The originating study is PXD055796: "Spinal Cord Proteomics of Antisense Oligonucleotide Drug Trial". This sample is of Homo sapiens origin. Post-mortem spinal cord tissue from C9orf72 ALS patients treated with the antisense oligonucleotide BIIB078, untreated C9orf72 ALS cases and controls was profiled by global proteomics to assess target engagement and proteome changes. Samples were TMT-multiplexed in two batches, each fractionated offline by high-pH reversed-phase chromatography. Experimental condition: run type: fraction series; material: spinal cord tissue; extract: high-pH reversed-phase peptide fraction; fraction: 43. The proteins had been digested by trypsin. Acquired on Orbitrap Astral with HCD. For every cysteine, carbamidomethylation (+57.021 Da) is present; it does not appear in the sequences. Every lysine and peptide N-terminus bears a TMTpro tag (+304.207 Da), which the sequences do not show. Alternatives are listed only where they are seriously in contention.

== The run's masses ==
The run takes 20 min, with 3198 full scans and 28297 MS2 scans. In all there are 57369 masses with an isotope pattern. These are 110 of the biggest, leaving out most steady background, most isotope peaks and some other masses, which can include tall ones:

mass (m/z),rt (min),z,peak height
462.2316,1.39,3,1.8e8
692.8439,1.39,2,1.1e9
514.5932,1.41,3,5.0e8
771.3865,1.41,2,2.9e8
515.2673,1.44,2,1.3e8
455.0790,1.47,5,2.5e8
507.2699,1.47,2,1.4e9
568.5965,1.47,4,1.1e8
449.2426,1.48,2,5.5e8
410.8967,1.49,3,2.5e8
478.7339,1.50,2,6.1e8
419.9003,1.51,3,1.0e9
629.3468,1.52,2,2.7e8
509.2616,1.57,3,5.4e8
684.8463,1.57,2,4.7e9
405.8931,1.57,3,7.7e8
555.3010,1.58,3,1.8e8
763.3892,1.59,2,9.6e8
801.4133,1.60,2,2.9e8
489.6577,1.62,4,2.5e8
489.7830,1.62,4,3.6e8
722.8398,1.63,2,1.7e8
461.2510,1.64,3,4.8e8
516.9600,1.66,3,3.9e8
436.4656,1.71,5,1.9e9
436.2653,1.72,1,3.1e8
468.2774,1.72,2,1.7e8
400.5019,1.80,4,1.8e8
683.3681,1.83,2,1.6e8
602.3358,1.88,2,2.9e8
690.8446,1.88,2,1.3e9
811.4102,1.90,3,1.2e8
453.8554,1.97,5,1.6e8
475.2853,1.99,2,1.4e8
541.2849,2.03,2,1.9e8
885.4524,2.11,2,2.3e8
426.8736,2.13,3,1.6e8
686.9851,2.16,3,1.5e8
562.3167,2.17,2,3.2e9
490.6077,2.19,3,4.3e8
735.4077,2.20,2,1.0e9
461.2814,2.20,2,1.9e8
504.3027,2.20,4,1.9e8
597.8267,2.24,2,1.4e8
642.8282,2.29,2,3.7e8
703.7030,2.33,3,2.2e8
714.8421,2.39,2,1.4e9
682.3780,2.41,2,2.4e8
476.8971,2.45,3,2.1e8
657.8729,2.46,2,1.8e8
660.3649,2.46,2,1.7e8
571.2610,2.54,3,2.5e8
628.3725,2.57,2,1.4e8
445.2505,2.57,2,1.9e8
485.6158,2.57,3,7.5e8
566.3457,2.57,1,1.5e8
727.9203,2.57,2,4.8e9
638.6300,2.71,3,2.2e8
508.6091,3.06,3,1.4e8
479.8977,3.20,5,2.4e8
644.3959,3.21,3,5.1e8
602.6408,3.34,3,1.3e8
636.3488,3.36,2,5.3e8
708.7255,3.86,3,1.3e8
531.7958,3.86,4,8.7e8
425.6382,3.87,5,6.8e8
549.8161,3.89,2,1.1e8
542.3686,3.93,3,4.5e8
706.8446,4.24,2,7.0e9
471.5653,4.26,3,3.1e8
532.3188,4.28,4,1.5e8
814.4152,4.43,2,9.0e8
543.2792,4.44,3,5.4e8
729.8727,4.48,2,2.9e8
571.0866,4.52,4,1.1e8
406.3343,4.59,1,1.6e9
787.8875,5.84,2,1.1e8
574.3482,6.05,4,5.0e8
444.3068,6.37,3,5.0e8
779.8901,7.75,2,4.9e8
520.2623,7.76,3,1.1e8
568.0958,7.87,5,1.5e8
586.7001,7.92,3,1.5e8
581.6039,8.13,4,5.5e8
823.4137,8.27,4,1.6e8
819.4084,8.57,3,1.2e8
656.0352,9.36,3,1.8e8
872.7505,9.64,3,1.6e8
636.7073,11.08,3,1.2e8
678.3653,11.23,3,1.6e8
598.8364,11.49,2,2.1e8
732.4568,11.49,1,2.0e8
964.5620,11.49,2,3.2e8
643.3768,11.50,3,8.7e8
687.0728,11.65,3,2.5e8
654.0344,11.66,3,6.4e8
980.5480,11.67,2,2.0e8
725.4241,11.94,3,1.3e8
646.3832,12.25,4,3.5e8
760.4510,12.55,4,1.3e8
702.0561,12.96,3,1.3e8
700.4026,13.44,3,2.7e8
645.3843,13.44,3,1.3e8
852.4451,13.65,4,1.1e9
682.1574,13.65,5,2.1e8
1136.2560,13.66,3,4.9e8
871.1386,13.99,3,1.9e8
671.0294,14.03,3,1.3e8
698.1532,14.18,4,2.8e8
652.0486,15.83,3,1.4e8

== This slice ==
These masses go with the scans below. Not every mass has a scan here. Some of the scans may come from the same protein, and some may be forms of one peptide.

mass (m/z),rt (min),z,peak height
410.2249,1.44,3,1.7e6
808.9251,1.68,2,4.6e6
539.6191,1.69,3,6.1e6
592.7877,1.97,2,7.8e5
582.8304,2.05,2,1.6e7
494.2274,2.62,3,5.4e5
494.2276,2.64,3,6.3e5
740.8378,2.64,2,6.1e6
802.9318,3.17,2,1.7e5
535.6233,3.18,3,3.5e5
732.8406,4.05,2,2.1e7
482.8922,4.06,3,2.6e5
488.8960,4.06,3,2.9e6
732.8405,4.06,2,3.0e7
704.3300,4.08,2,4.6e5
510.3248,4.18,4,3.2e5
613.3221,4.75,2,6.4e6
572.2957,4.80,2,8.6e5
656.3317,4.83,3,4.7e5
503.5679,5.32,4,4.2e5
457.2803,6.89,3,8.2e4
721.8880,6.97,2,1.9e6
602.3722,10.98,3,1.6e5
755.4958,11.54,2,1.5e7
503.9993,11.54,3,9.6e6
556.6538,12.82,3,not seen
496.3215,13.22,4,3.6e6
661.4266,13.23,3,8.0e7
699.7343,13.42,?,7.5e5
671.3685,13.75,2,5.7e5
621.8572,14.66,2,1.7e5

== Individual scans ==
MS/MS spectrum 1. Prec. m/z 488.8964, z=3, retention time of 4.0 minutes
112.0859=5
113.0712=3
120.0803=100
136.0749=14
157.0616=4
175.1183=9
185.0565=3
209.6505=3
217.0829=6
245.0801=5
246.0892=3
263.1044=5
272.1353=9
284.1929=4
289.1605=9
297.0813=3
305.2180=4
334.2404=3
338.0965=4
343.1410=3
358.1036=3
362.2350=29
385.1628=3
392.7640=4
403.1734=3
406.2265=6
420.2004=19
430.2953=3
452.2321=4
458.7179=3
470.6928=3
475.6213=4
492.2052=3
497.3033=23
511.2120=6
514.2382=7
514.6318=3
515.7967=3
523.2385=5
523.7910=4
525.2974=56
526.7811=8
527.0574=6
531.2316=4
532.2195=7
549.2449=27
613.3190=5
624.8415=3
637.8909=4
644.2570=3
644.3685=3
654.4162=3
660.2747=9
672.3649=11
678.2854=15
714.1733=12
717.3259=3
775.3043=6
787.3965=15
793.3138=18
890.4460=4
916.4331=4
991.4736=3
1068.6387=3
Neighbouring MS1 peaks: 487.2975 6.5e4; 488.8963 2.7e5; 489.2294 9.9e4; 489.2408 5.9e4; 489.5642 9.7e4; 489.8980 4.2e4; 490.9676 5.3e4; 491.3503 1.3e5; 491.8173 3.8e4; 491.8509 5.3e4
Peak identities:
- y1+ +R, 175.1183
- y2+ +N, 289.1605
- y3+ +M, 420.2004
- y4+ +E, 549.2449
- y5+ +E, 678.2854
- y6+ +D, 793.3138
- y7++ +F, 470.6928
- b1+ +G, 362.2350
- b2+ +Y, 525.2974
- b3+ +F, 672.3649
- b4+ +D, 787.3965
- b5+ +E, 916.4331
- y2-NH3+, 272.1353
- y3-NH3+, 403.1734
- y4-H2O+, 531.2316
- y4-NH3+, 532.2195
- y5-H2O+, 660.2747
- y6-H2O+, 775.3043
- a1+, 334.2404
- a2+, 497.3033
- a3+, 644.3685
- int(MN), 246.0892
- immonium R-NH3, 112.0859
- immonium F, 120.0803
- immonium Y, 136.0749
Ranked matches:
- GYFDEEMNR | firm
From: Plectin (PLEC, Q15149) (or a close relative)

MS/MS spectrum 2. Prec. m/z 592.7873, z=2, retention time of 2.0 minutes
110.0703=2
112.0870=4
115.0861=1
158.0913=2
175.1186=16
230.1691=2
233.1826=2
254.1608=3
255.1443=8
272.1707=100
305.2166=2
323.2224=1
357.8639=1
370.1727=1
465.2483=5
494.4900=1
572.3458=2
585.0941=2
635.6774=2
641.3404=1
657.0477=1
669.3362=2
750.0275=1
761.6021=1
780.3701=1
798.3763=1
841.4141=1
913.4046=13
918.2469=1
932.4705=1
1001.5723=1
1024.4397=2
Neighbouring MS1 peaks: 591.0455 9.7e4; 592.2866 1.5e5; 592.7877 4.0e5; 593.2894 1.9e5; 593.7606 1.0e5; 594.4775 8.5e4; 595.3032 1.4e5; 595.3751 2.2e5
Peak identities:
- y1+ +R, 175.1186
- y2+ +P, 272.1707
- b1+ +C, 465.2483
- b3+ +GF, 669.3362
- b4+ +E, 798.3763
- b5+ +D, 913.4046
- y1-NH3+, 158.0913
- y2-H2O+, 254.1608
- y2-NH3+, 255.1443
- y3-NH3+, 370.1727
- b4-H2O+, 780.3701
- a3+, 641.3404
- immonium R-NH3, 112.0870
- whole tag, 305.2166
Ranked matches:
- CGFEDPR | firm
From: Plectin (PLEC, Q15149)

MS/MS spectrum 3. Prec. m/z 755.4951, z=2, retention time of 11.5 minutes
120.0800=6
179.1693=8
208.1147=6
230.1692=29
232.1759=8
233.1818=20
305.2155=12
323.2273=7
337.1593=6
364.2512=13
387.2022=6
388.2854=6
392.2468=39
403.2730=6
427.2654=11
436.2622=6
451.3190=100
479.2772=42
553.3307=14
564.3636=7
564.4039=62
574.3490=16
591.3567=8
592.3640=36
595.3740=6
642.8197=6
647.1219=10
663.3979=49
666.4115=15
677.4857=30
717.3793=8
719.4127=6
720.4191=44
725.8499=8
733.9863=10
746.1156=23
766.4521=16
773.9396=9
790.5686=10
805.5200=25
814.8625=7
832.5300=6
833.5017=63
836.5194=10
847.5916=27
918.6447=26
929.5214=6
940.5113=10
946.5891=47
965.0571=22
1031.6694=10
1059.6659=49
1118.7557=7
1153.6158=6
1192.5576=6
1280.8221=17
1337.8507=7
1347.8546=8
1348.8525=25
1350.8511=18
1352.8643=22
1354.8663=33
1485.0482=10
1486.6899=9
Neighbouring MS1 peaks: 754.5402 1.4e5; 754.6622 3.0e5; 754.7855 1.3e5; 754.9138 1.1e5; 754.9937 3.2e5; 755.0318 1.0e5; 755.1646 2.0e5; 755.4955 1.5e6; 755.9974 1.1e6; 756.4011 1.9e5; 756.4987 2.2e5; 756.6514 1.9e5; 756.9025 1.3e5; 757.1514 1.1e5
Peak identities:
- y1+ +K, 451.3190
- y2+ +L, 564.4039
- y3+ +L, 677.4857
- y4+ +L, 790.5686
- y5+ +G, 847.5916
- y8+ +SIA, 1118.7557
- b1+ +S, 392.2468
- b2+ +S, 479.2772
- b3+ +I, 592.3640
- b4+ +A, 663.3979
- b5+ +G, 720.4191
- b6+ +L, 833.5017
- b7+ +L, 946.5891
- b8+ +L, 1059.6659
- b3-H2O+, 574.3490
- a1+, 364.2512
- a3+, 564.3636
- a8+, 1031.6694
- whole tag, 305.2155
Ranked matches:
- SSIAGLLLK | firm
From: Plectin (PLEC, Q15149)

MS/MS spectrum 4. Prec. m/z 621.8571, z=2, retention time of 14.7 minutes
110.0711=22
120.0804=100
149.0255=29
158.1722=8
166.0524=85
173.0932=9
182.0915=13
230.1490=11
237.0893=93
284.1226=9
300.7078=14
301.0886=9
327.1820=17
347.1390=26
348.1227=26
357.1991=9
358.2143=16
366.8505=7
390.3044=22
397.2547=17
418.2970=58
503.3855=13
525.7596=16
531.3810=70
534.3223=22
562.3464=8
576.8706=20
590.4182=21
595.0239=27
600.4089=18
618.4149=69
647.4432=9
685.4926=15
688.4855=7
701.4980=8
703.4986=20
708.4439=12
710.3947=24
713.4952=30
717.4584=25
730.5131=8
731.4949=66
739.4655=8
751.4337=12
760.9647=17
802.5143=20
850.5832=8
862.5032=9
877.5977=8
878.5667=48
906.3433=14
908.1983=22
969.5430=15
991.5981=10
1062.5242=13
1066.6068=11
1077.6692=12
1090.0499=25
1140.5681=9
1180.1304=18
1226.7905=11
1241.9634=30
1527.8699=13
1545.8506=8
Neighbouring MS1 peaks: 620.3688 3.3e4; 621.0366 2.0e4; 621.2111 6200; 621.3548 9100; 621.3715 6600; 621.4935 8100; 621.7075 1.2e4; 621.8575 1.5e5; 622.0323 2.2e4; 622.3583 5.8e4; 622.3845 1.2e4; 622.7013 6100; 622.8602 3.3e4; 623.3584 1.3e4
Peak identities:
- y1+ +M[Oxidation], 166.0524
- y2+ +A, 237.0893
- b1+ +L, 418.2970
- b2+ +I, 531.3810
- b3+ +S, 618.4149
- b4+ +L, 731.4949
- b5+ +F, 878.5667
- b7+ +QA, 1077.6692
- y2-CH4SO+, 173.0932
- y3-H2O+, 347.1390
- y3-NH3+, 348.1227
- b3-H2O+, 600.4089
- b4-H2O+, 713.4952
- a1+, 390.3044
- a2+, 503.3855
- a3+, 590.4182
- a4+, 703.4986
- immonium F, 120.0804
Ranked matches:
- LISLFQAM[Oxidation] | firm
From: Plectin (PLEC, Q15149) (or a close relative)

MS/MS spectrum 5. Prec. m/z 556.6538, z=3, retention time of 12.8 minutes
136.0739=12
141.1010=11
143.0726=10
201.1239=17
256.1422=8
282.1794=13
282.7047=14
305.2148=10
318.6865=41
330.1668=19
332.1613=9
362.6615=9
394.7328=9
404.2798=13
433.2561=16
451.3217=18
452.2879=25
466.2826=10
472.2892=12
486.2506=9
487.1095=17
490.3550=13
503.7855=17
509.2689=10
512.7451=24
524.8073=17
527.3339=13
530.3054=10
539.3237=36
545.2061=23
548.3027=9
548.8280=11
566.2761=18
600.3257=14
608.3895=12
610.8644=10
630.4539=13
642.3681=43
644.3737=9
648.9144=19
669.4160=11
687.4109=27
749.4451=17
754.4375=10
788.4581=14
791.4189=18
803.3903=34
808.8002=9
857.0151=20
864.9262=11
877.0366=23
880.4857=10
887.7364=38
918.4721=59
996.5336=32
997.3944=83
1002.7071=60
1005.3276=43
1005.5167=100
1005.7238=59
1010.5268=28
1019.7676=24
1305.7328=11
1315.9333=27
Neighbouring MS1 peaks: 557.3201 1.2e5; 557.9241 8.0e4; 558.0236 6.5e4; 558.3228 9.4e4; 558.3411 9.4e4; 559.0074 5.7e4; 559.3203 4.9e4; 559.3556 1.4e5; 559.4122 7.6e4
Peak identities:
- y7+, 687.4109
- y8+ +T, 788.4581
- y8++, 394.7328
- b4+, 749.4451
- b5+ +M, 880.4857
- y5-H2O+, 527.3339
- y12-NH3++, 600.3257
- whole tag, 305.2148
Ranked matches:
- FSPLMTAAVLGTR | good
From: Pyridoxal-dependent decarboxylase domain-containing protein 1 (PDXDC1, Q6P996)

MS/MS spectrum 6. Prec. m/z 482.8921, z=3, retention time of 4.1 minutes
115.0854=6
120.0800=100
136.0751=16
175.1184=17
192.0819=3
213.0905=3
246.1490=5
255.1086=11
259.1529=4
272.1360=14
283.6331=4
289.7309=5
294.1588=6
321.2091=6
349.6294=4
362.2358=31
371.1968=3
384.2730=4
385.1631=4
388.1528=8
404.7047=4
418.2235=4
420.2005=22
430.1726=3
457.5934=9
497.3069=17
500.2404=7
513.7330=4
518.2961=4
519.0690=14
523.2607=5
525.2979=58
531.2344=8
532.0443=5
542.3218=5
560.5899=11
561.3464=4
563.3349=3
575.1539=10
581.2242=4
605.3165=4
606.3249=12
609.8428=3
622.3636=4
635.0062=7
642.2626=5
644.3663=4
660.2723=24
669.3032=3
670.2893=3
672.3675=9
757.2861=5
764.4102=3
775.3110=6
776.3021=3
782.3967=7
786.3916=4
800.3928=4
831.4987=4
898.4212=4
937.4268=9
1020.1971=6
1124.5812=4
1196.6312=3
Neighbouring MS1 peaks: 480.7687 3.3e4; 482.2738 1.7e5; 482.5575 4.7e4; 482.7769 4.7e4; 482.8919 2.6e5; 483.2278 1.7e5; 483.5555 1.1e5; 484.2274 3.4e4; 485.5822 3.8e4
Peak identities:
- y1+ +R, 175.1184
- y3+ +MN, 420.2005
- y5+ +E[Dehydrated]E, 660.2723
- y6+ +D, 775.3110
- y6++, 388.1528
- b1+ +G, 362.2358
- b2+ +Y, 525.2979
- b3+ +F, 672.3675
- b5+ +DE[Dehydrated], 898.4212
- y2-NH3+, 272.1360
- y4-H2O+, 531.2344
- y5-H2O+, 642.2626
- y6-H2O+, 757.2861
- a2+, 497.3069
- a3+, 644.3663
- immonium F, 120.0800
- immonium Y, 136.0751
Ranked matches:
- GYFDE[Dehydrated]EMNR | tentative
- GYFDEE[Dehydrated]MNR | tentative
From: Plectin (PLEC, Q15149) (or a close relative)

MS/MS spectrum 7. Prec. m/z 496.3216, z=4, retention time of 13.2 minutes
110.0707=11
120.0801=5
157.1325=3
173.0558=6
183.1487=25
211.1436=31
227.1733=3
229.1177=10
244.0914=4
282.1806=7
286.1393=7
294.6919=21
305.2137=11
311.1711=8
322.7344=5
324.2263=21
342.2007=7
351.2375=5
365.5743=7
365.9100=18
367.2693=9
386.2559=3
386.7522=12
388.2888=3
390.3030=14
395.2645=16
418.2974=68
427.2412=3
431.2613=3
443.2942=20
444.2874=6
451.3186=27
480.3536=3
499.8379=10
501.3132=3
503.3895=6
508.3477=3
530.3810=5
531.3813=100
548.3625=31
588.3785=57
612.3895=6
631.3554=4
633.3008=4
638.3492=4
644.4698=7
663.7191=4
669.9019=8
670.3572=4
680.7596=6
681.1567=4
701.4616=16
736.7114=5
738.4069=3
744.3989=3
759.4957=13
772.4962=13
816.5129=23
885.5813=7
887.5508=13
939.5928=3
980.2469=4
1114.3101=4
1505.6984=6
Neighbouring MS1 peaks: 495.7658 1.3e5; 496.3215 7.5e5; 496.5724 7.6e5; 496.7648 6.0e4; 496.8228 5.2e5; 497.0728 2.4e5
Peak identities:
- y1+ +K, 451.3186
- y2+ +H, 588.3785
- y2++, 294.6919
- y3+ +I, 701.4616
- y3++, 351.2375
- y4+ +A, 772.4962
- y4++, 386.7522
- y5+ +I, 885.5813
- y5++, 443.2942
- y6++ +L, 499.8379
- y7++ +P, 548.3625
- y7+++, 365.9100
- y9++ +GA, 612.3895
- y10++ +D, 669.9019
- b1+ +L, 418.2974
- b2+ +L, 531.3813
- b3+ +L, 644.4698
- b4+ +D, 759.4957
- b5+ +G, 816.5129
- b6+ +A, 887.5508
- a1+, 390.3030
- a2+, 503.3895
- int(DG), 173.0558
- int(PL-CO), 183.1487
- int(PL), 211.1436
- int(LL), 227.1733
- int(LD), 229.1177
- int(DGA), 244.0914
- int(APL), 282.1806
- int(LDG), 286.1393
- int(PLI), 324.2263
- int(LLD), 342.2007
- int(APLI), 395.2645
- int(PLIAI), 508.3477
- immonium H, 110.0707
- whole tag, 305.2137
Ranked matches:
- LLLDGAPLIAIHK | firm
From: Haloacid dehalogenase-like hydrolase domain-containing protein 2 (HDHD2, Q9H0R4)

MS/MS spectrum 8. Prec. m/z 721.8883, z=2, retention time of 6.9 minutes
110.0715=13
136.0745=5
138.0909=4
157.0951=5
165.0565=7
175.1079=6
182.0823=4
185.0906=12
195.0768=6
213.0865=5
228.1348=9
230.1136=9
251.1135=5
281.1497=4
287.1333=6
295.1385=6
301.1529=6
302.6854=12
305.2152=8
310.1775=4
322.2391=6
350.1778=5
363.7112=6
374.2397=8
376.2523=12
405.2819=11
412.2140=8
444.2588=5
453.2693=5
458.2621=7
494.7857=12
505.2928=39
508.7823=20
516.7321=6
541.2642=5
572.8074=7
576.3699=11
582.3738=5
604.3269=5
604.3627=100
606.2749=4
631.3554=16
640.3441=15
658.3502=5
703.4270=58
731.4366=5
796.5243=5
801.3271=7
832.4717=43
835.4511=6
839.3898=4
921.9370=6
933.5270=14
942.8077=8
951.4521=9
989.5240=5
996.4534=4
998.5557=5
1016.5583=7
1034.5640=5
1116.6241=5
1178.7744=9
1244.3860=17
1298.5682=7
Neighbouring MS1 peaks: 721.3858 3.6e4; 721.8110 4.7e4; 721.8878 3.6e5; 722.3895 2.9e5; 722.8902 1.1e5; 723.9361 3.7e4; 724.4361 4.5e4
Peak identities:
- y1+ +Y, 182.0823
- y2+ +V, 281.1497
- b1+ +A, 376.2523
- b2+ +E, 505.2928
- b3+ +V, 604.3627
- b4+ +V, 703.4270
- b5+ +E, 832.4717
- b6+ +T, 933.5270
- b7+ +T, 1034.5640
- b7-H2O+, 1016.5583
- a3+, 576.3699
- int(QV), 228.1348
- int(TQ), 230.1136
- immonium Y, 136.0745
- whole tag, 305.2152
Ranked matches:
- AEVVETTQVY | firm
From: Plectin (PLEC, Q15149)

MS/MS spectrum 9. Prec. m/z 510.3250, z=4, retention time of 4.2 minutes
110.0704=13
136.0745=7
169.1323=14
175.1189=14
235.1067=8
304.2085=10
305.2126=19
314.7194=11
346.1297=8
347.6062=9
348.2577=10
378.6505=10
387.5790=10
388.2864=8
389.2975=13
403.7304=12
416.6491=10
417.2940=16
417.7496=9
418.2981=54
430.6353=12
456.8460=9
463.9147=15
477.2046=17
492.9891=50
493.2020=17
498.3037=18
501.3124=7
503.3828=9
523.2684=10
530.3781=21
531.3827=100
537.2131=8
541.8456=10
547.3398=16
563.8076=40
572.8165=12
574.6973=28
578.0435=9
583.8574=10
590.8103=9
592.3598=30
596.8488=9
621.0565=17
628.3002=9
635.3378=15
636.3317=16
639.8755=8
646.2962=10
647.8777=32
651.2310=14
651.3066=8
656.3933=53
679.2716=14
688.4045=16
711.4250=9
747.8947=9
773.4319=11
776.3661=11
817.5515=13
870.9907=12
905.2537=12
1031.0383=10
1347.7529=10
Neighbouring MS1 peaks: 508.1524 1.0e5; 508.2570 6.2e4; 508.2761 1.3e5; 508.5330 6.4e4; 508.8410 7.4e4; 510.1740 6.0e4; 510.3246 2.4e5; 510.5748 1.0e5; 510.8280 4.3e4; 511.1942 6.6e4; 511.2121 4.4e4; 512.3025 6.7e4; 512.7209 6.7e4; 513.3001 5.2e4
Peak identities:
- y2++ +RK, 304.2085
- y4+ +PI, 817.5515
- y6++ +QH, 541.8456
- y7++ +T, 592.3598
- y8++ +Q, 656.3933
- b1+ +L, 418.2981
- b2+ +I, 531.3827
- y7-NH3++, 583.8574
- y8-NH3++, 647.8777
- a2+, 503.3828
- immonium H, 110.0704
- whole tag, 305.2126
Ranked matches:
- LIPVQTQHPIRK | firm
From: Glucose-6-phosphate isomerase (GPI, P06744)

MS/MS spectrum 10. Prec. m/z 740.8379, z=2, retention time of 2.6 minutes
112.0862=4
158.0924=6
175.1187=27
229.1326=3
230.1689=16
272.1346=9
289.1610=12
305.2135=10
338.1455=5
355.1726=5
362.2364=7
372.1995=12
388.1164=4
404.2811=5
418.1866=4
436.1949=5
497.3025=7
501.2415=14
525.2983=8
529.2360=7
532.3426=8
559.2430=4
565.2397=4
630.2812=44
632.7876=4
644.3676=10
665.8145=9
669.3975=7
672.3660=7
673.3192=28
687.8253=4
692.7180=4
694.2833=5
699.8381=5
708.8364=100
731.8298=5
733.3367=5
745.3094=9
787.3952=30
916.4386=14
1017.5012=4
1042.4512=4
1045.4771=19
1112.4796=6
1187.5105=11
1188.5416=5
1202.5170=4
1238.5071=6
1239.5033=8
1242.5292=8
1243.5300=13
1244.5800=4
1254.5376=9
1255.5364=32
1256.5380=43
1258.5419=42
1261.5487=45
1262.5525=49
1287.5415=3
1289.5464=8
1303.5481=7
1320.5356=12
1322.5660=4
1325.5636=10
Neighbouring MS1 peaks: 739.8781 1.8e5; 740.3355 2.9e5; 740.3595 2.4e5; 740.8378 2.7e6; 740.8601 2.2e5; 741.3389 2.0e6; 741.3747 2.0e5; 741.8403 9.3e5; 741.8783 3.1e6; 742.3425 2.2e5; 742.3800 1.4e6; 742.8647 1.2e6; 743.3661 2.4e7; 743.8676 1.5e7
Relative to scan 1, this peptide measures about 15.99 Da heavier. Recurring here: that scan's b1+, b2+, b3+, b4+, b5+, y1+ and y2+. Moved by the same mass: scan 1's y3+ to 436.1949, y4+ to 565.2397, y5+ to 694.2833.
Peak identities:
- y1+ +R, 175.1187
- y2+ +N, 289.1610
- y3+ +M[Oxidation], 436.1949
- y4+ +E, 565.2397
- y5+ +E, 694.2833
- b1+ +G, 362.2364
- b2+ +Y, 525.2983
- b3+ +F, 672.3660
- b4+ +D, 787.3952
- b5+ +E, 916.4386
- b6+ +E, 1045.4771
- y1-NH3+, 158.0924
- y2-NH3+, 272.1346
- y3-CH4SO+, 372.1995
- y3-H2O+, 418.1866
- y4-CH4SO+, 501.2415
- y5-CH4SO+, 630.2812
- y6-CH4SO+, 745.3094
- a2+, 497.3025
- a3+, 644.3676
- precursor-CH4SO++, 708.8364
- precursor-H2O++, 731.8298
- immonium R-NH3, 112.0862
- whole tag, 305.2135
Ranked matches:
- GYFDEEM[Oxidation]NR | firm
From: Plectin (PLEC, Q15149) (or a close relative)

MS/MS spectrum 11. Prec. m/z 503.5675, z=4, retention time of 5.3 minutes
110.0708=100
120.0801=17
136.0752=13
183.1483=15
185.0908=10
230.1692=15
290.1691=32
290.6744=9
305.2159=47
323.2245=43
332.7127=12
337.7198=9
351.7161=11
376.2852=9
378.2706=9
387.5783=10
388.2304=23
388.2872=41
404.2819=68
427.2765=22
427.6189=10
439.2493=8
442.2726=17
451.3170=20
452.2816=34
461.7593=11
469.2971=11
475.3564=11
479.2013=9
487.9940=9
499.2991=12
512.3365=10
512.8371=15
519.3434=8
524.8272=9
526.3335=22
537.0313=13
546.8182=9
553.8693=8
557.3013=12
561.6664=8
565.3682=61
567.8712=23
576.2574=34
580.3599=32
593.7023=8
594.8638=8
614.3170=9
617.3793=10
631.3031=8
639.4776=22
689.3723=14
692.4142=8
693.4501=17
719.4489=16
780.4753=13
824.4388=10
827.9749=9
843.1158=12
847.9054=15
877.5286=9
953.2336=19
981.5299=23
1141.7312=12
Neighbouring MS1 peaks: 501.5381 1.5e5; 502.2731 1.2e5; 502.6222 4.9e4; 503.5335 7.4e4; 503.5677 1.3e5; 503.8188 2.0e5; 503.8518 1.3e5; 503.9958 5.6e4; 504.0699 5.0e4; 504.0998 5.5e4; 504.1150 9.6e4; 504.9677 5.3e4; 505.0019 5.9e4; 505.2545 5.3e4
Peak identities:
- y1+ +K, 451.3170
- y2+ +E, 580.3599
- y3+ +I, 693.4501
- y4+ +S, 780.4753
- y5+ +P, 877.5286
- b1+ +F, 452.2816
- b2+ +L, 565.3682
- b3++ +H, 351.7161
- b4++ +K, 567.8712
- immonium H, 110.0708
- immonium F, 120.0801
- whole tag, 305.2159
Ranked matches:
- FLHKPSIEK | firm
From: Fucose-1-phosphate guanylyltransferase (FPGT, O14772)

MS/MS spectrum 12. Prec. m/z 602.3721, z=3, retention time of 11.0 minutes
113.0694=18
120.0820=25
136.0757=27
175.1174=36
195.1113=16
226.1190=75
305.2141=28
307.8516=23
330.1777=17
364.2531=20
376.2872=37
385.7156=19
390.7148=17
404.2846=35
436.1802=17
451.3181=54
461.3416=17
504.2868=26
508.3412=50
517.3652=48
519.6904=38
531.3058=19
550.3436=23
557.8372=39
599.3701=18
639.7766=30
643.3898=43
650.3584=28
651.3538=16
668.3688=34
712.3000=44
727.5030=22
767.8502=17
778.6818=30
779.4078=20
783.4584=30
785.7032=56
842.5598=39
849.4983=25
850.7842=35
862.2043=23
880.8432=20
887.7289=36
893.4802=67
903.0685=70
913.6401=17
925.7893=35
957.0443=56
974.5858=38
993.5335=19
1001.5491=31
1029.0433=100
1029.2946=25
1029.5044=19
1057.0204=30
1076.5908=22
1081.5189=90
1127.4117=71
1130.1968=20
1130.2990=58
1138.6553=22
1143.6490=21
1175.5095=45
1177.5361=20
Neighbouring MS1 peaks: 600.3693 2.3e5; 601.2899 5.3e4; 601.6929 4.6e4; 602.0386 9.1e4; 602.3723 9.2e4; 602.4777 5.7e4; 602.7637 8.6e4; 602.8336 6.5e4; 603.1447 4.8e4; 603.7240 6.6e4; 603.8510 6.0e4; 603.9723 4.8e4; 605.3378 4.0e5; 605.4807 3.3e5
Peak identities:
- y1+ +K, 451.3181
- y2+ +G, 508.3412
- y3+ +C, 668.3688
- y5+ +PQ, 893.4802
- b1+ +V, 404.2846
- b2+ +I, 517.3652
- b4+ +PL, 727.5030
- y3-H2O+, 650.3584
- y4-NH3+, 779.4078
- a1+, 376.2872
- whole tag, 305.2141
Ranked matches:
- VIPLAIPQCGK isolated at M+1 | firm
From: Alcohol dehydrogenase 1A (ADH1A, P07327)

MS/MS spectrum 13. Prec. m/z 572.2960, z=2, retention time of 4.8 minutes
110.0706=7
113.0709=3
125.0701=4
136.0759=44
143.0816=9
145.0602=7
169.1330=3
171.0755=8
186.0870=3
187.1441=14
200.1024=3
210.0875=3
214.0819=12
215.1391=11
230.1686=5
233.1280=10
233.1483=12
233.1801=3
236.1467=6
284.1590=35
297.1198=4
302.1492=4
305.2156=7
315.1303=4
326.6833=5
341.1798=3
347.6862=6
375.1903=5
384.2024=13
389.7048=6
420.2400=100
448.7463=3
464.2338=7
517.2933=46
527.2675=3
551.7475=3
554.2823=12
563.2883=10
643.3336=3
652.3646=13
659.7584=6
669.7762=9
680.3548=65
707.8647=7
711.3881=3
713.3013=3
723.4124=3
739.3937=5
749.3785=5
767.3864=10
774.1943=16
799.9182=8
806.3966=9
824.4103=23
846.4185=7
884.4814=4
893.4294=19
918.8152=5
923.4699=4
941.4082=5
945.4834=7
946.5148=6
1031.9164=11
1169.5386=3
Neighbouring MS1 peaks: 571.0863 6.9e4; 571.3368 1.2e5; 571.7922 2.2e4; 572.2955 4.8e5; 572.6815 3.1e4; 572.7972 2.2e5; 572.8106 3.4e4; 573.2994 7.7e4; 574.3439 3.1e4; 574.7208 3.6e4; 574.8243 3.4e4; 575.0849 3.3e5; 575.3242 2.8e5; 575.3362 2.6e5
Peak identities:
- y2+ +TI, 233.1483
- y5+ +SGS, 464.2338
- b1+ +D, 420.2400
- b2+ +P, 517.2933
- b3+ +Y, 680.3548
- b4+ +S, 767.3864
- b5+ +G, 824.4103
- y2-H2O+, 215.1391
- b4-H2O+, 749.3785
- b5-H2O+, 806.3966
- b6-H2O+, 893.4294
- a3+, 652.3646
- a4+, 739.3937
- precursor-H2O++, 563.2883
- int(SG), 145.0602
- immonium Y, 136.0759
- whole tag, 305.2156
Ranked matches:
- DPYSGSTI | firm
From: Plectin (PLEC, Q15149)

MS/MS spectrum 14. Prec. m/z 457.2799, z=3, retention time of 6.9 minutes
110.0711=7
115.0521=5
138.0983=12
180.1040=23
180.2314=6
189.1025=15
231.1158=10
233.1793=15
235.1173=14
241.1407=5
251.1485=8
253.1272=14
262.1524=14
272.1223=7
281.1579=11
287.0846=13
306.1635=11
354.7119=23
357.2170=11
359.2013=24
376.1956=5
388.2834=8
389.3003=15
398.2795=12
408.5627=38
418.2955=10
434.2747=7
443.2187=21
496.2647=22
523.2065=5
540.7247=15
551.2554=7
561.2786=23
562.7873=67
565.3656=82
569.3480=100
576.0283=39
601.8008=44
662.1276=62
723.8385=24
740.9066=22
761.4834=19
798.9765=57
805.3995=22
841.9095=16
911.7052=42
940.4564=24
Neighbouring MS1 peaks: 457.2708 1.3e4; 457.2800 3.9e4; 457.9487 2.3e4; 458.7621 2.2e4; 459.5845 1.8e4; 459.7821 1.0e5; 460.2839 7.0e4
Peak identities:
- y2+ +SR, 262.1524
- y3+ +P, 359.2013
- y3++, 180.1040
- y4+ +H, 496.2647
- y6++ +VL, 354.7119
- b1+ +L, 418.2955
- b2+ +F, 565.3656
- b4+ +PV, 761.4834
- immonium H, 110.0711
Ranked matches:
- LFPVLHPSR | firm
From: L-fucose kinase (FCSK, Q8N0W3)

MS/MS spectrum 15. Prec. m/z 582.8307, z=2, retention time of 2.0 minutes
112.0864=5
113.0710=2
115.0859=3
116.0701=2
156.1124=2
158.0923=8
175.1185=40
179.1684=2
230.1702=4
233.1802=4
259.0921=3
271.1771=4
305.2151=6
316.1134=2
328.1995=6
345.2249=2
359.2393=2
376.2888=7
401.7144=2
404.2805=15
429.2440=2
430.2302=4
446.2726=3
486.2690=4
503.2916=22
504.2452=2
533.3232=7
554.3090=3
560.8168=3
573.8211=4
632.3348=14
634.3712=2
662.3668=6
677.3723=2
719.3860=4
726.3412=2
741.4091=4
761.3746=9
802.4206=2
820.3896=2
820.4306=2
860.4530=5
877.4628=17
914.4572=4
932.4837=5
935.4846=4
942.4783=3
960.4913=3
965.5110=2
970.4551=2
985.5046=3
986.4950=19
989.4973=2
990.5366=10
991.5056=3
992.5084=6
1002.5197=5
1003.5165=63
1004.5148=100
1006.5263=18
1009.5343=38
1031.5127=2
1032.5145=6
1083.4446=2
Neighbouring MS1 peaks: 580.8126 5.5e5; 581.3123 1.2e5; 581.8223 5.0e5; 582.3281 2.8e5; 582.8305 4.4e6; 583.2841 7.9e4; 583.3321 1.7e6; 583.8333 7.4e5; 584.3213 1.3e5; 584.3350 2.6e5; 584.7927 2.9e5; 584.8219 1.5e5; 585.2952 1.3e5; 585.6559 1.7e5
Peak identities:
- y1+ +R, 175.1185
- y3+ +GL, 345.2249
- y4+ +T, 446.2726
- y5+ +G, 503.2916
- y6+ +E, 632.3348
- y7+ +E, 761.3746
- b1+ +V, 404.2805
- b2+ +E, 533.3232
- b3+ +E, 662.3668
- b4+ +G, 719.3860
- b5+ +T, 820.4306
- b6+ +G, 877.4628
- b7+ +L, 990.5366
- y1-NH3+, 158.0923
- y2-NH3+, 271.1771
- y3-NH3+, 328.1995
- y4-NH3+, 429.2440
- y5-NH3+, 486.2690
- b5-H2O+, 802.4206
- a1+, 376.2888
- a3+, 634.3712
- precursor-H2O++, 573.8211
- int(EEG), 316.1134
- immonium R-NH3, 112.0864
- whole tag, 305.2151
Ranked matches:
- VEEGTGLR | firm
From: Plectin (PLEC, Q15149)

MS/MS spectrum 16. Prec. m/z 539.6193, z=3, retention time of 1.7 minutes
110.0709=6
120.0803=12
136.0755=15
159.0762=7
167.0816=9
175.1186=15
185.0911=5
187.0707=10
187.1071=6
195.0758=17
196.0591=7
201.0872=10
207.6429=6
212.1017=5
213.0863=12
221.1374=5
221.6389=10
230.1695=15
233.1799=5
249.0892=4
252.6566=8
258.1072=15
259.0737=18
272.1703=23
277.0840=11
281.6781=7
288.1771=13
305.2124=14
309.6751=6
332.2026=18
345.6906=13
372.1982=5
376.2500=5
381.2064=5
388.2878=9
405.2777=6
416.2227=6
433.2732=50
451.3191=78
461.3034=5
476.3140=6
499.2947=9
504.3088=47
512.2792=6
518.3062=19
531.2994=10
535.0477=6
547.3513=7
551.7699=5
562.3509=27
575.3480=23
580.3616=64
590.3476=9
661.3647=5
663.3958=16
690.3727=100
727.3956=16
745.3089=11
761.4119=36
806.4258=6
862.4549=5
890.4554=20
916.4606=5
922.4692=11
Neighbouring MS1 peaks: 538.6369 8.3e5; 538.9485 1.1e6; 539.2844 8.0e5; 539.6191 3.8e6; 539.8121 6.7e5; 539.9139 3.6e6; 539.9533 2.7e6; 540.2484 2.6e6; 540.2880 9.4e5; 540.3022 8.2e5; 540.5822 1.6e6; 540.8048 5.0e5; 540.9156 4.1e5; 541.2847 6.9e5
Peak identities:
- y1+ +K, 451.3191
- y2+ +E, 580.3616
- y3+ +M[Oxidation], 727.3956
- b1+ +Q, 433.2732
- b2+ +A, 504.3088
- b3+ +A, 575.3480
- b4+ +D, 690.3727
- b5+ +A, 761.4119
- b6+ +E, 890.4554
- y2-H2O+, 562.3509
- y2-H2O++, 281.6781
- y3-CH4SO+, 663.3958
- a1+, 405.2777
- a2+, 476.3140
- a3+, 547.3513
- a6+, 862.4549
- int(AD-CO), 159.0762
- int(AD), 187.0707
- int(AE), 201.0872
- int(EM[Oxidation]-CO), 249.0892
- int(AAD), 258.1072
- int(EM[Oxidation]-H2O), 259.0737
- int(EM[Oxidation]), 277.0840
- whole tag, 305.2124
Ranked matches:
- QAADAEM[Oxidation]EK | firm
From: Plectin (PLEC, Q15149)

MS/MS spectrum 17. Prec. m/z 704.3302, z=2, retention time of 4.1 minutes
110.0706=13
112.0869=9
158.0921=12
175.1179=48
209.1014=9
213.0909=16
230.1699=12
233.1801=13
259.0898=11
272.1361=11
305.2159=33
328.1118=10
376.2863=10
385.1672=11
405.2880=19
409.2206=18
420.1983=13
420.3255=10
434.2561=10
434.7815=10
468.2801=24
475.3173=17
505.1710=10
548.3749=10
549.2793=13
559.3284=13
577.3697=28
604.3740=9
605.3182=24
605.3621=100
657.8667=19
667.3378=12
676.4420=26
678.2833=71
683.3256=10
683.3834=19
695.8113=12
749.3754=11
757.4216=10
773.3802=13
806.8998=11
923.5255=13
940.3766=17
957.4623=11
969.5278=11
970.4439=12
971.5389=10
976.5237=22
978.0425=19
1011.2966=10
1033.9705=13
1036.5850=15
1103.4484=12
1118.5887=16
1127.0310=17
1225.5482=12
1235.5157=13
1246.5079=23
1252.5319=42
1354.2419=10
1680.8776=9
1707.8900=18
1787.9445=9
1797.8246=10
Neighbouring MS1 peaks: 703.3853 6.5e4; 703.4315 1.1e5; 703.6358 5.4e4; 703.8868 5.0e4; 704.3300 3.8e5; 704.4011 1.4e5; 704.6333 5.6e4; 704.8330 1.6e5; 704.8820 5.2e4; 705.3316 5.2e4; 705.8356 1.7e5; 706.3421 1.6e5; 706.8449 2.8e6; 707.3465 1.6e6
Compared with scan 1, this peptide measures about 57.02 Da lighter. The two peak together, so the shorter may have broken off the longer in the ion source. The peaks in common include scan 1's y1+, y3+ and y5+. Shifted by that mass: scan 1's b2+ to 468.2801 (b1+ here).
Peak identities:
- y1+ +R, 175.1179
- y3+ +MN, 420.1983
- y5+ +EE, 678.2833
- y7+ +FD, 940.3766
- b1+ +Y, 468.2801
- y1-NH3+, 158.0921
- y2-NH3+, 272.1361
- b5-H2O+, 970.4439
- precursor-NH3++, 695.8113
- immonium R-NH3, 112.0869
Ranked matches:
- YFDEEMNR | good
From: Plectin (PLEC, Q15149) (or a close relative)

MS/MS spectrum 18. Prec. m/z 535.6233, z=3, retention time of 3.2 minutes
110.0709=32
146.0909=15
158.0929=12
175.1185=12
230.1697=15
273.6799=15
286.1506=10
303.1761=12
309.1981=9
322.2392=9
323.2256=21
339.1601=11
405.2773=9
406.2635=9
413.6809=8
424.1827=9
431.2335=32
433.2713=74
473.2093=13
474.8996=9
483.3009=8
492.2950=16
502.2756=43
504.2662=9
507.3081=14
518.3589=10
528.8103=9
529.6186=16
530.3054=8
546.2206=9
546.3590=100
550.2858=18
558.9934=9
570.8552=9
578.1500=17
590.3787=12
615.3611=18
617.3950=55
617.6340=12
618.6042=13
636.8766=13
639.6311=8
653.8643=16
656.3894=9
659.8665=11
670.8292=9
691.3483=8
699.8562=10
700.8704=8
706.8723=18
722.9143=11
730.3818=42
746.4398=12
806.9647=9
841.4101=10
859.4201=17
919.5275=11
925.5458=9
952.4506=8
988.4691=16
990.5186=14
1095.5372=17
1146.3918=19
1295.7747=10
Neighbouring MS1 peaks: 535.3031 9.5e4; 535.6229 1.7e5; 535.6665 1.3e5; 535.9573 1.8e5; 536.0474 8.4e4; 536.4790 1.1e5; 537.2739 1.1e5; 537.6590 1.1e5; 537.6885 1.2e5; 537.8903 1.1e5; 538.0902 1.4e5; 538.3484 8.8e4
Peak identities:
- y1+ +R, 175.1185
- y2+ +Q, 303.1761
- y3+ +Q, 431.2335
- y4+ +A, 502.2756
- y5+ +L, 615.3611
- y6+ +D, 730.3818
- y7+ +E, 859.4201
- y8+ +E, 988.4691
- b1+ +Q, 433.2713
- b2+ +L, 546.3590
- b3+ +A, 617.3950
- b4+ +E, 746.4398
- b6+ +ED, 990.5186
- y1-NH3+, 158.0929
- y2-NH3+, 286.1506
- y7-H2O+, 841.4101
- a1+, 405.2773
- a2+, 518.3589
- precursor-H2O+++, 529.6186
Ranked matches:
- QLAEEDLAQQR | firm
From: Plectin (PLEC, Q15149)

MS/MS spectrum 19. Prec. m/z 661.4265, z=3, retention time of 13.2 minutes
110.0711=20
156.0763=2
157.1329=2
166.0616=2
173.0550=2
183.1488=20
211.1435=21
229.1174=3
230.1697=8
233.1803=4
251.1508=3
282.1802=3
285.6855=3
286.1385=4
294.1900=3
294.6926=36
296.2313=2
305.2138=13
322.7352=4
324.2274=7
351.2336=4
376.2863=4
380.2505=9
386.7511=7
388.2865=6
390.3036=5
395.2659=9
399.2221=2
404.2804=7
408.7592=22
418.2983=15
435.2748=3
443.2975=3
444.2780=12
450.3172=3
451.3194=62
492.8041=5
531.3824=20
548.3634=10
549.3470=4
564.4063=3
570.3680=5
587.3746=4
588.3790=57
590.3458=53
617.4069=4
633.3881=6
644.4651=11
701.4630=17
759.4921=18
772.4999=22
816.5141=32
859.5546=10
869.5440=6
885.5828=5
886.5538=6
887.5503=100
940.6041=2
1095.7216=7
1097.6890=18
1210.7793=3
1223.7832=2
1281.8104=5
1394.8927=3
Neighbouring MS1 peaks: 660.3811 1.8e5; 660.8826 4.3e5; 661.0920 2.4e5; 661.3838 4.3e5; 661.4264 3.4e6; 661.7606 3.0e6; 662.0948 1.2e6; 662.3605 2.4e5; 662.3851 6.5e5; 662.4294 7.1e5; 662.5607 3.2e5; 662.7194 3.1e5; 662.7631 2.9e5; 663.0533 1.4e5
Same neutral mass as scan 7, in a different charge state and at about the same time. Shared peaks include scan 7's y2++, y3+, y3++, y4+, y4++, y5+, y5++ and y7++.
Peak identities:
- y1+ +K, 451.3194
- y2+ +H, 588.3790
- y2++, 294.6926
- y3+ +I, 701.4630
- y3++, 351.2336
- y4+ +A, 772.4999
- y4++, 386.7511
- y5+ +I, 885.5828
- y5++, 443.2975
- y7+ +PL, 1095.7216
- y7++, 548.3634
- y9+ +GA, 1223.7832
- b1+ +L, 418.2983
- b2+ +L, 531.3824
- b3+ +L, 644.4651
- b4+ +D, 759.4921
- b5+ +G, 816.5141
- b6+ +A, 887.5503
- b8+ +PL, 1097.6890
- b9+ +I, 1210.7793
- b10+ +A, 1281.8104
- b11+ +I, 1394.8927
- y2-H2O+, 570.3680
- b6-H2O+, 869.5440
- a1+, 390.3036
- a6+, 859.5546
- int(DG), 173.0550
- int(PL-CO), 183.1488
- int(PL), 211.1435
- int(LD), 229.1174
- int(IH), 251.1508
- int(APL), 282.1802
- int(LDG), 286.1385
- int(PLI), 324.2274
- int(APLI), 395.2659
- int(LLDG), 399.2221
- immonium H, 110.0711
- whole tag, 305.2138
Ranked matches:
- LLLDGAPLIAIHK | firm
From: Haloacid dehalogenase-like hydrolase domain-containing protein 2 (HDHD2, Q9H0R4)

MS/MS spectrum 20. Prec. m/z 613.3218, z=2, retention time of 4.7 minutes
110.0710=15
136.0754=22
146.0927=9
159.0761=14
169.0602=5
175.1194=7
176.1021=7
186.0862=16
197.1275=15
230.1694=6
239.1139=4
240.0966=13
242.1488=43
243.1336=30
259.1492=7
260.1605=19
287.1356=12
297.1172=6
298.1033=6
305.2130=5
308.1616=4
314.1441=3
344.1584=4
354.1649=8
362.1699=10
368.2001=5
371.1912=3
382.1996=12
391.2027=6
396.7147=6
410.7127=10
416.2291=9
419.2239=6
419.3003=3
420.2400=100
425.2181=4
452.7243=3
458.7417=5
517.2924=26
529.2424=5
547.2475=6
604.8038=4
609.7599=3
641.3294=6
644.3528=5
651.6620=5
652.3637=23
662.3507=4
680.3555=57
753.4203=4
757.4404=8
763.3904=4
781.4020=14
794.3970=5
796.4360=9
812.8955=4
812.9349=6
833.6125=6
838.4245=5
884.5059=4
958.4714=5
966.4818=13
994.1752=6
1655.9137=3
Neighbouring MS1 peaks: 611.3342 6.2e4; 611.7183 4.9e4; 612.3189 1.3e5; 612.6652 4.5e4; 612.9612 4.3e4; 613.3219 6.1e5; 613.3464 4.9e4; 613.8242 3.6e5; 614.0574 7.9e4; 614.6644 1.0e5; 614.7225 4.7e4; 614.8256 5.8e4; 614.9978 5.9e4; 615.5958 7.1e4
Peak identities:
- y2+ +QI, 260.1605
- b1+ +D, 420.2400
- b2+ +P, 517.2924
- b3+ +Y, 680.3555
- b4+ +T, 781.4020
- b5+ +G, 838.4245
- b6+ +Q, 966.4818
- y2-H2O+, 242.1488
- y2-NH3+, 243.1336
- y3-NH3+, 371.1912
- b3-H2O+, 662.3507
- b4-H2O+, 763.3904
- a3+, 652.3637
- precursor-NH3++, 604.8038
- int(TG), 159.0761
- int(GQ), 186.0862
- int(TGQ), 287.1356
- int(GQQ), 314.1441
- int(PYT-H2O), 344.1584
- int(PYT), 362.1699
- int(PYTGQ), 547.2475
- immonium Y, 136.0754
- whole tag, 305.2130
Ranked matches:
- DPYTGQQI | firm
From: Plectin (PLEC, Q15149) (or a close relative)

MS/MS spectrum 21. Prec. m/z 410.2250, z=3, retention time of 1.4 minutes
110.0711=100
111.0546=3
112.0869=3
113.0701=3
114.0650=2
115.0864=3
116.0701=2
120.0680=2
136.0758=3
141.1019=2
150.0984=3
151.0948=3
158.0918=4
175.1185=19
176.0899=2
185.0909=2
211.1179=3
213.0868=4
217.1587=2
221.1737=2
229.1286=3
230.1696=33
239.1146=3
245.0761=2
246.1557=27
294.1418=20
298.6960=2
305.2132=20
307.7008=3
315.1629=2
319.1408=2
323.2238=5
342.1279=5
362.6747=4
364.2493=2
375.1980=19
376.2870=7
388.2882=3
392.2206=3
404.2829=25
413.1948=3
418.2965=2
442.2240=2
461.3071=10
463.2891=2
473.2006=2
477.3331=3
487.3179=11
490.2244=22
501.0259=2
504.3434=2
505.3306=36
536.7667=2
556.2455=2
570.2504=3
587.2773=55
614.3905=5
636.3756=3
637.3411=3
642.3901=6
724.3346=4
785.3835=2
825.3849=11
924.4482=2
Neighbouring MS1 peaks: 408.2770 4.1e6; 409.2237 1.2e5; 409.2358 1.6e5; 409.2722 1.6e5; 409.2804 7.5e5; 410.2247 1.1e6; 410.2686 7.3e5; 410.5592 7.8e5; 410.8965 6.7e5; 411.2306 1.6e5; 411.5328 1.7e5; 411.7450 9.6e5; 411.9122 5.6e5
Peak identities:
- y1+ +R, 175.1185
- y2+ +A, 246.1557
- y3+ +E, 375.1980
- y4+ +D, 490.2244
- y5+ +P, 587.2773
- y5++, 294.1418
- y6+ +H, 724.3346
- y6++, 362.6747
- y7+ +T, 825.3849
- y7++, 413.1948
- b1+ +V, 404.2829
- b2+ +T, 505.3306
- b3+ +H, 642.3901
- y1-NH3+, 158.0918
- y2-NH3+, 229.1286
- y4-NH3+, 473.2006
- y5-NH3+, 570.2504
- b2-H2O+, 487.3179
- a1+, 376.2870
- a2+, 477.3331
- a3+, 614.3905
- int(PD-CO), 185.0909
- int(TH-CO), 211.1179
- int(PD), 213.0868
- int(TH), 239.1146
- int(DE), 245.0761
- int(PDE), 342.1279
- immonium H, 110.0711
- immonium R-NH3, 112.0869
- whole tag, 305.2132
Ranked matches:
- VTHPDEAR | firm
From: Polyphosphoinositide phosphatase (FIG4, Q92562)

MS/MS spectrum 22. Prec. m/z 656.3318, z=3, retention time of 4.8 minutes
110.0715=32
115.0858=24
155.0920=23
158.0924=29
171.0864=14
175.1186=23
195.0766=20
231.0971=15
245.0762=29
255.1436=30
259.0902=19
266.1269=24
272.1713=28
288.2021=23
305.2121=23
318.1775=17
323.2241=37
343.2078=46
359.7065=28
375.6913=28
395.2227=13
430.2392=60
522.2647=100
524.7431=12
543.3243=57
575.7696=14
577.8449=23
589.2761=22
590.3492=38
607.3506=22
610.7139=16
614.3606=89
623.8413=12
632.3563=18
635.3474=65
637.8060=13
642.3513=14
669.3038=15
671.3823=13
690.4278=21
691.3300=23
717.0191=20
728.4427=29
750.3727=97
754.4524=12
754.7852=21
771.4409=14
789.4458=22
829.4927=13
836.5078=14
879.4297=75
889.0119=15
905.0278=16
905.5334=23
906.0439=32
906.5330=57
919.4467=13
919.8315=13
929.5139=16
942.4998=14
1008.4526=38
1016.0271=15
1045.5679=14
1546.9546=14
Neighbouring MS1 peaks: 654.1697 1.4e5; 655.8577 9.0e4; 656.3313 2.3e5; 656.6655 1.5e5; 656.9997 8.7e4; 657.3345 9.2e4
Peak identities:
- y1+ +R, 175.1186
- y2+ +P, 272.1713
- y3+ +A, 343.2078
- y4+ +S, 430.2392
- y5+ +L, 543.3243
- y6+ +A, 614.3606
- b2+ +GC, 522.2647
- b3+ +L, 635.3474
- b4+ +D, 750.3727
- b6+ +EE, 1008.4526
- y1-NH3+, 158.0924
- y2-NH3+, 255.1436
- a3+, 607.3506
- int(ET), 231.0971
- int(DE), 245.0762
- int(EE), 259.0902
- whole tag, 305.2121
Ranked matches:
- GCLDEETSRALSAPR isolated at M+1 | good
From: Plectin (PLEC, Q15149)

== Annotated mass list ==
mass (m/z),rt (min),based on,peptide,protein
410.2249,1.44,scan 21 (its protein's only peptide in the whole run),VTHPDEAR,FIG4 (rests on one peptide)
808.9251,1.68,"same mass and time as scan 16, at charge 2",QAADAEM[Oxidation]EK,PLEC
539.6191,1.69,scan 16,QAADAEM[Oxidation]EK,PLEC
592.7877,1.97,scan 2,CGFEDPR,PLEC
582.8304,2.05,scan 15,VEEGTGLR,PLEC
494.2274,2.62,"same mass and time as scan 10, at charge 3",GYFDEEM[Oxidation]NR,PLEC (or a close relative)
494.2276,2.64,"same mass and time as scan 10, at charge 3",GYFDEEM[Oxidation]NR,PLEC (or a close relative)
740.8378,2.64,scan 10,GYFDEEM[Oxidation]NR,PLEC (or a close relative)
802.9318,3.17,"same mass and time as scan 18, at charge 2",QLAEEDLAQQR,PLEC
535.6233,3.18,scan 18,QLAEEDLAQQR,PLEC
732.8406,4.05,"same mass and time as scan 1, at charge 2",GYFDEEMNR,PLEC (or a close relative)
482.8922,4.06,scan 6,GYFDE[Dehydrated]EMNR (site uncertain),PLEC (or a close relative)
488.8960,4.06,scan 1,GYFDEEMNR,PLEC (or a close relative)
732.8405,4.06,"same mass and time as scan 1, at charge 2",GYFDEEMNR,PLEC (or a close relative)
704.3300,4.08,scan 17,YFDEEMNR,PLEC (or a close relative)
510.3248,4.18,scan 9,LIPVQTQHPIRK,GPI
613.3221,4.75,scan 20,DPYTGQQI,PLEC (or a close relative)
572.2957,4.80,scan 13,DPYSGSTI,PLEC
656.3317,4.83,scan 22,GCLDEETSRALSAPR isolated at M+1,PLEC
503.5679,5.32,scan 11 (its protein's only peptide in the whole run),FLHKPSIEK,FPGT (rests on one peptide)
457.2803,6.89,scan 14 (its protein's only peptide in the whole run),LFPVLHPSR,FCSK (rests on one peptide)
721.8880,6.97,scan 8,AEVVETTQVY,PLEC
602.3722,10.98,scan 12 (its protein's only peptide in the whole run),VIPLAIPQCGK isolated at M+1,ADH1A (rests on one peptide)
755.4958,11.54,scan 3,SSIAGLLLK,PLEC
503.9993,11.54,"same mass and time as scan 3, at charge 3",SSIAGLLLK,PLEC
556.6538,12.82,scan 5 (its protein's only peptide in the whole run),FSPLMTAAVLGTR,PDXDC1 (rests on one peptide)
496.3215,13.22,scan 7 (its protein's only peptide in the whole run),LLLDGAPLIAIHK,HDHD2 (rests on one peptide)
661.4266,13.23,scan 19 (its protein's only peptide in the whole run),LLLDGAPLIAIHK,HDHD2 (rests on one peptide)
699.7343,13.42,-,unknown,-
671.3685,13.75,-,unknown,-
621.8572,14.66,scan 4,LISLFQAM[Oxidation],PLEC (or a close relative)

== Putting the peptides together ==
- Scans 1, 2, 3, 4, 6, 8, 10, 13, 15, 16, 17, 18, 20 and 22: 12 peptides of Plectin (PLEC, Q15149). These scans cover residues 2298-2306, 2432-2442, 2833-2841, 2916-2923, 2970-2978, 3298-3312, 3575-3582, 3686-3695, 4159-4166, 4494-4500 and 4592-4599 of its 4684 residues. 4 of the peptides could also come from a close relative.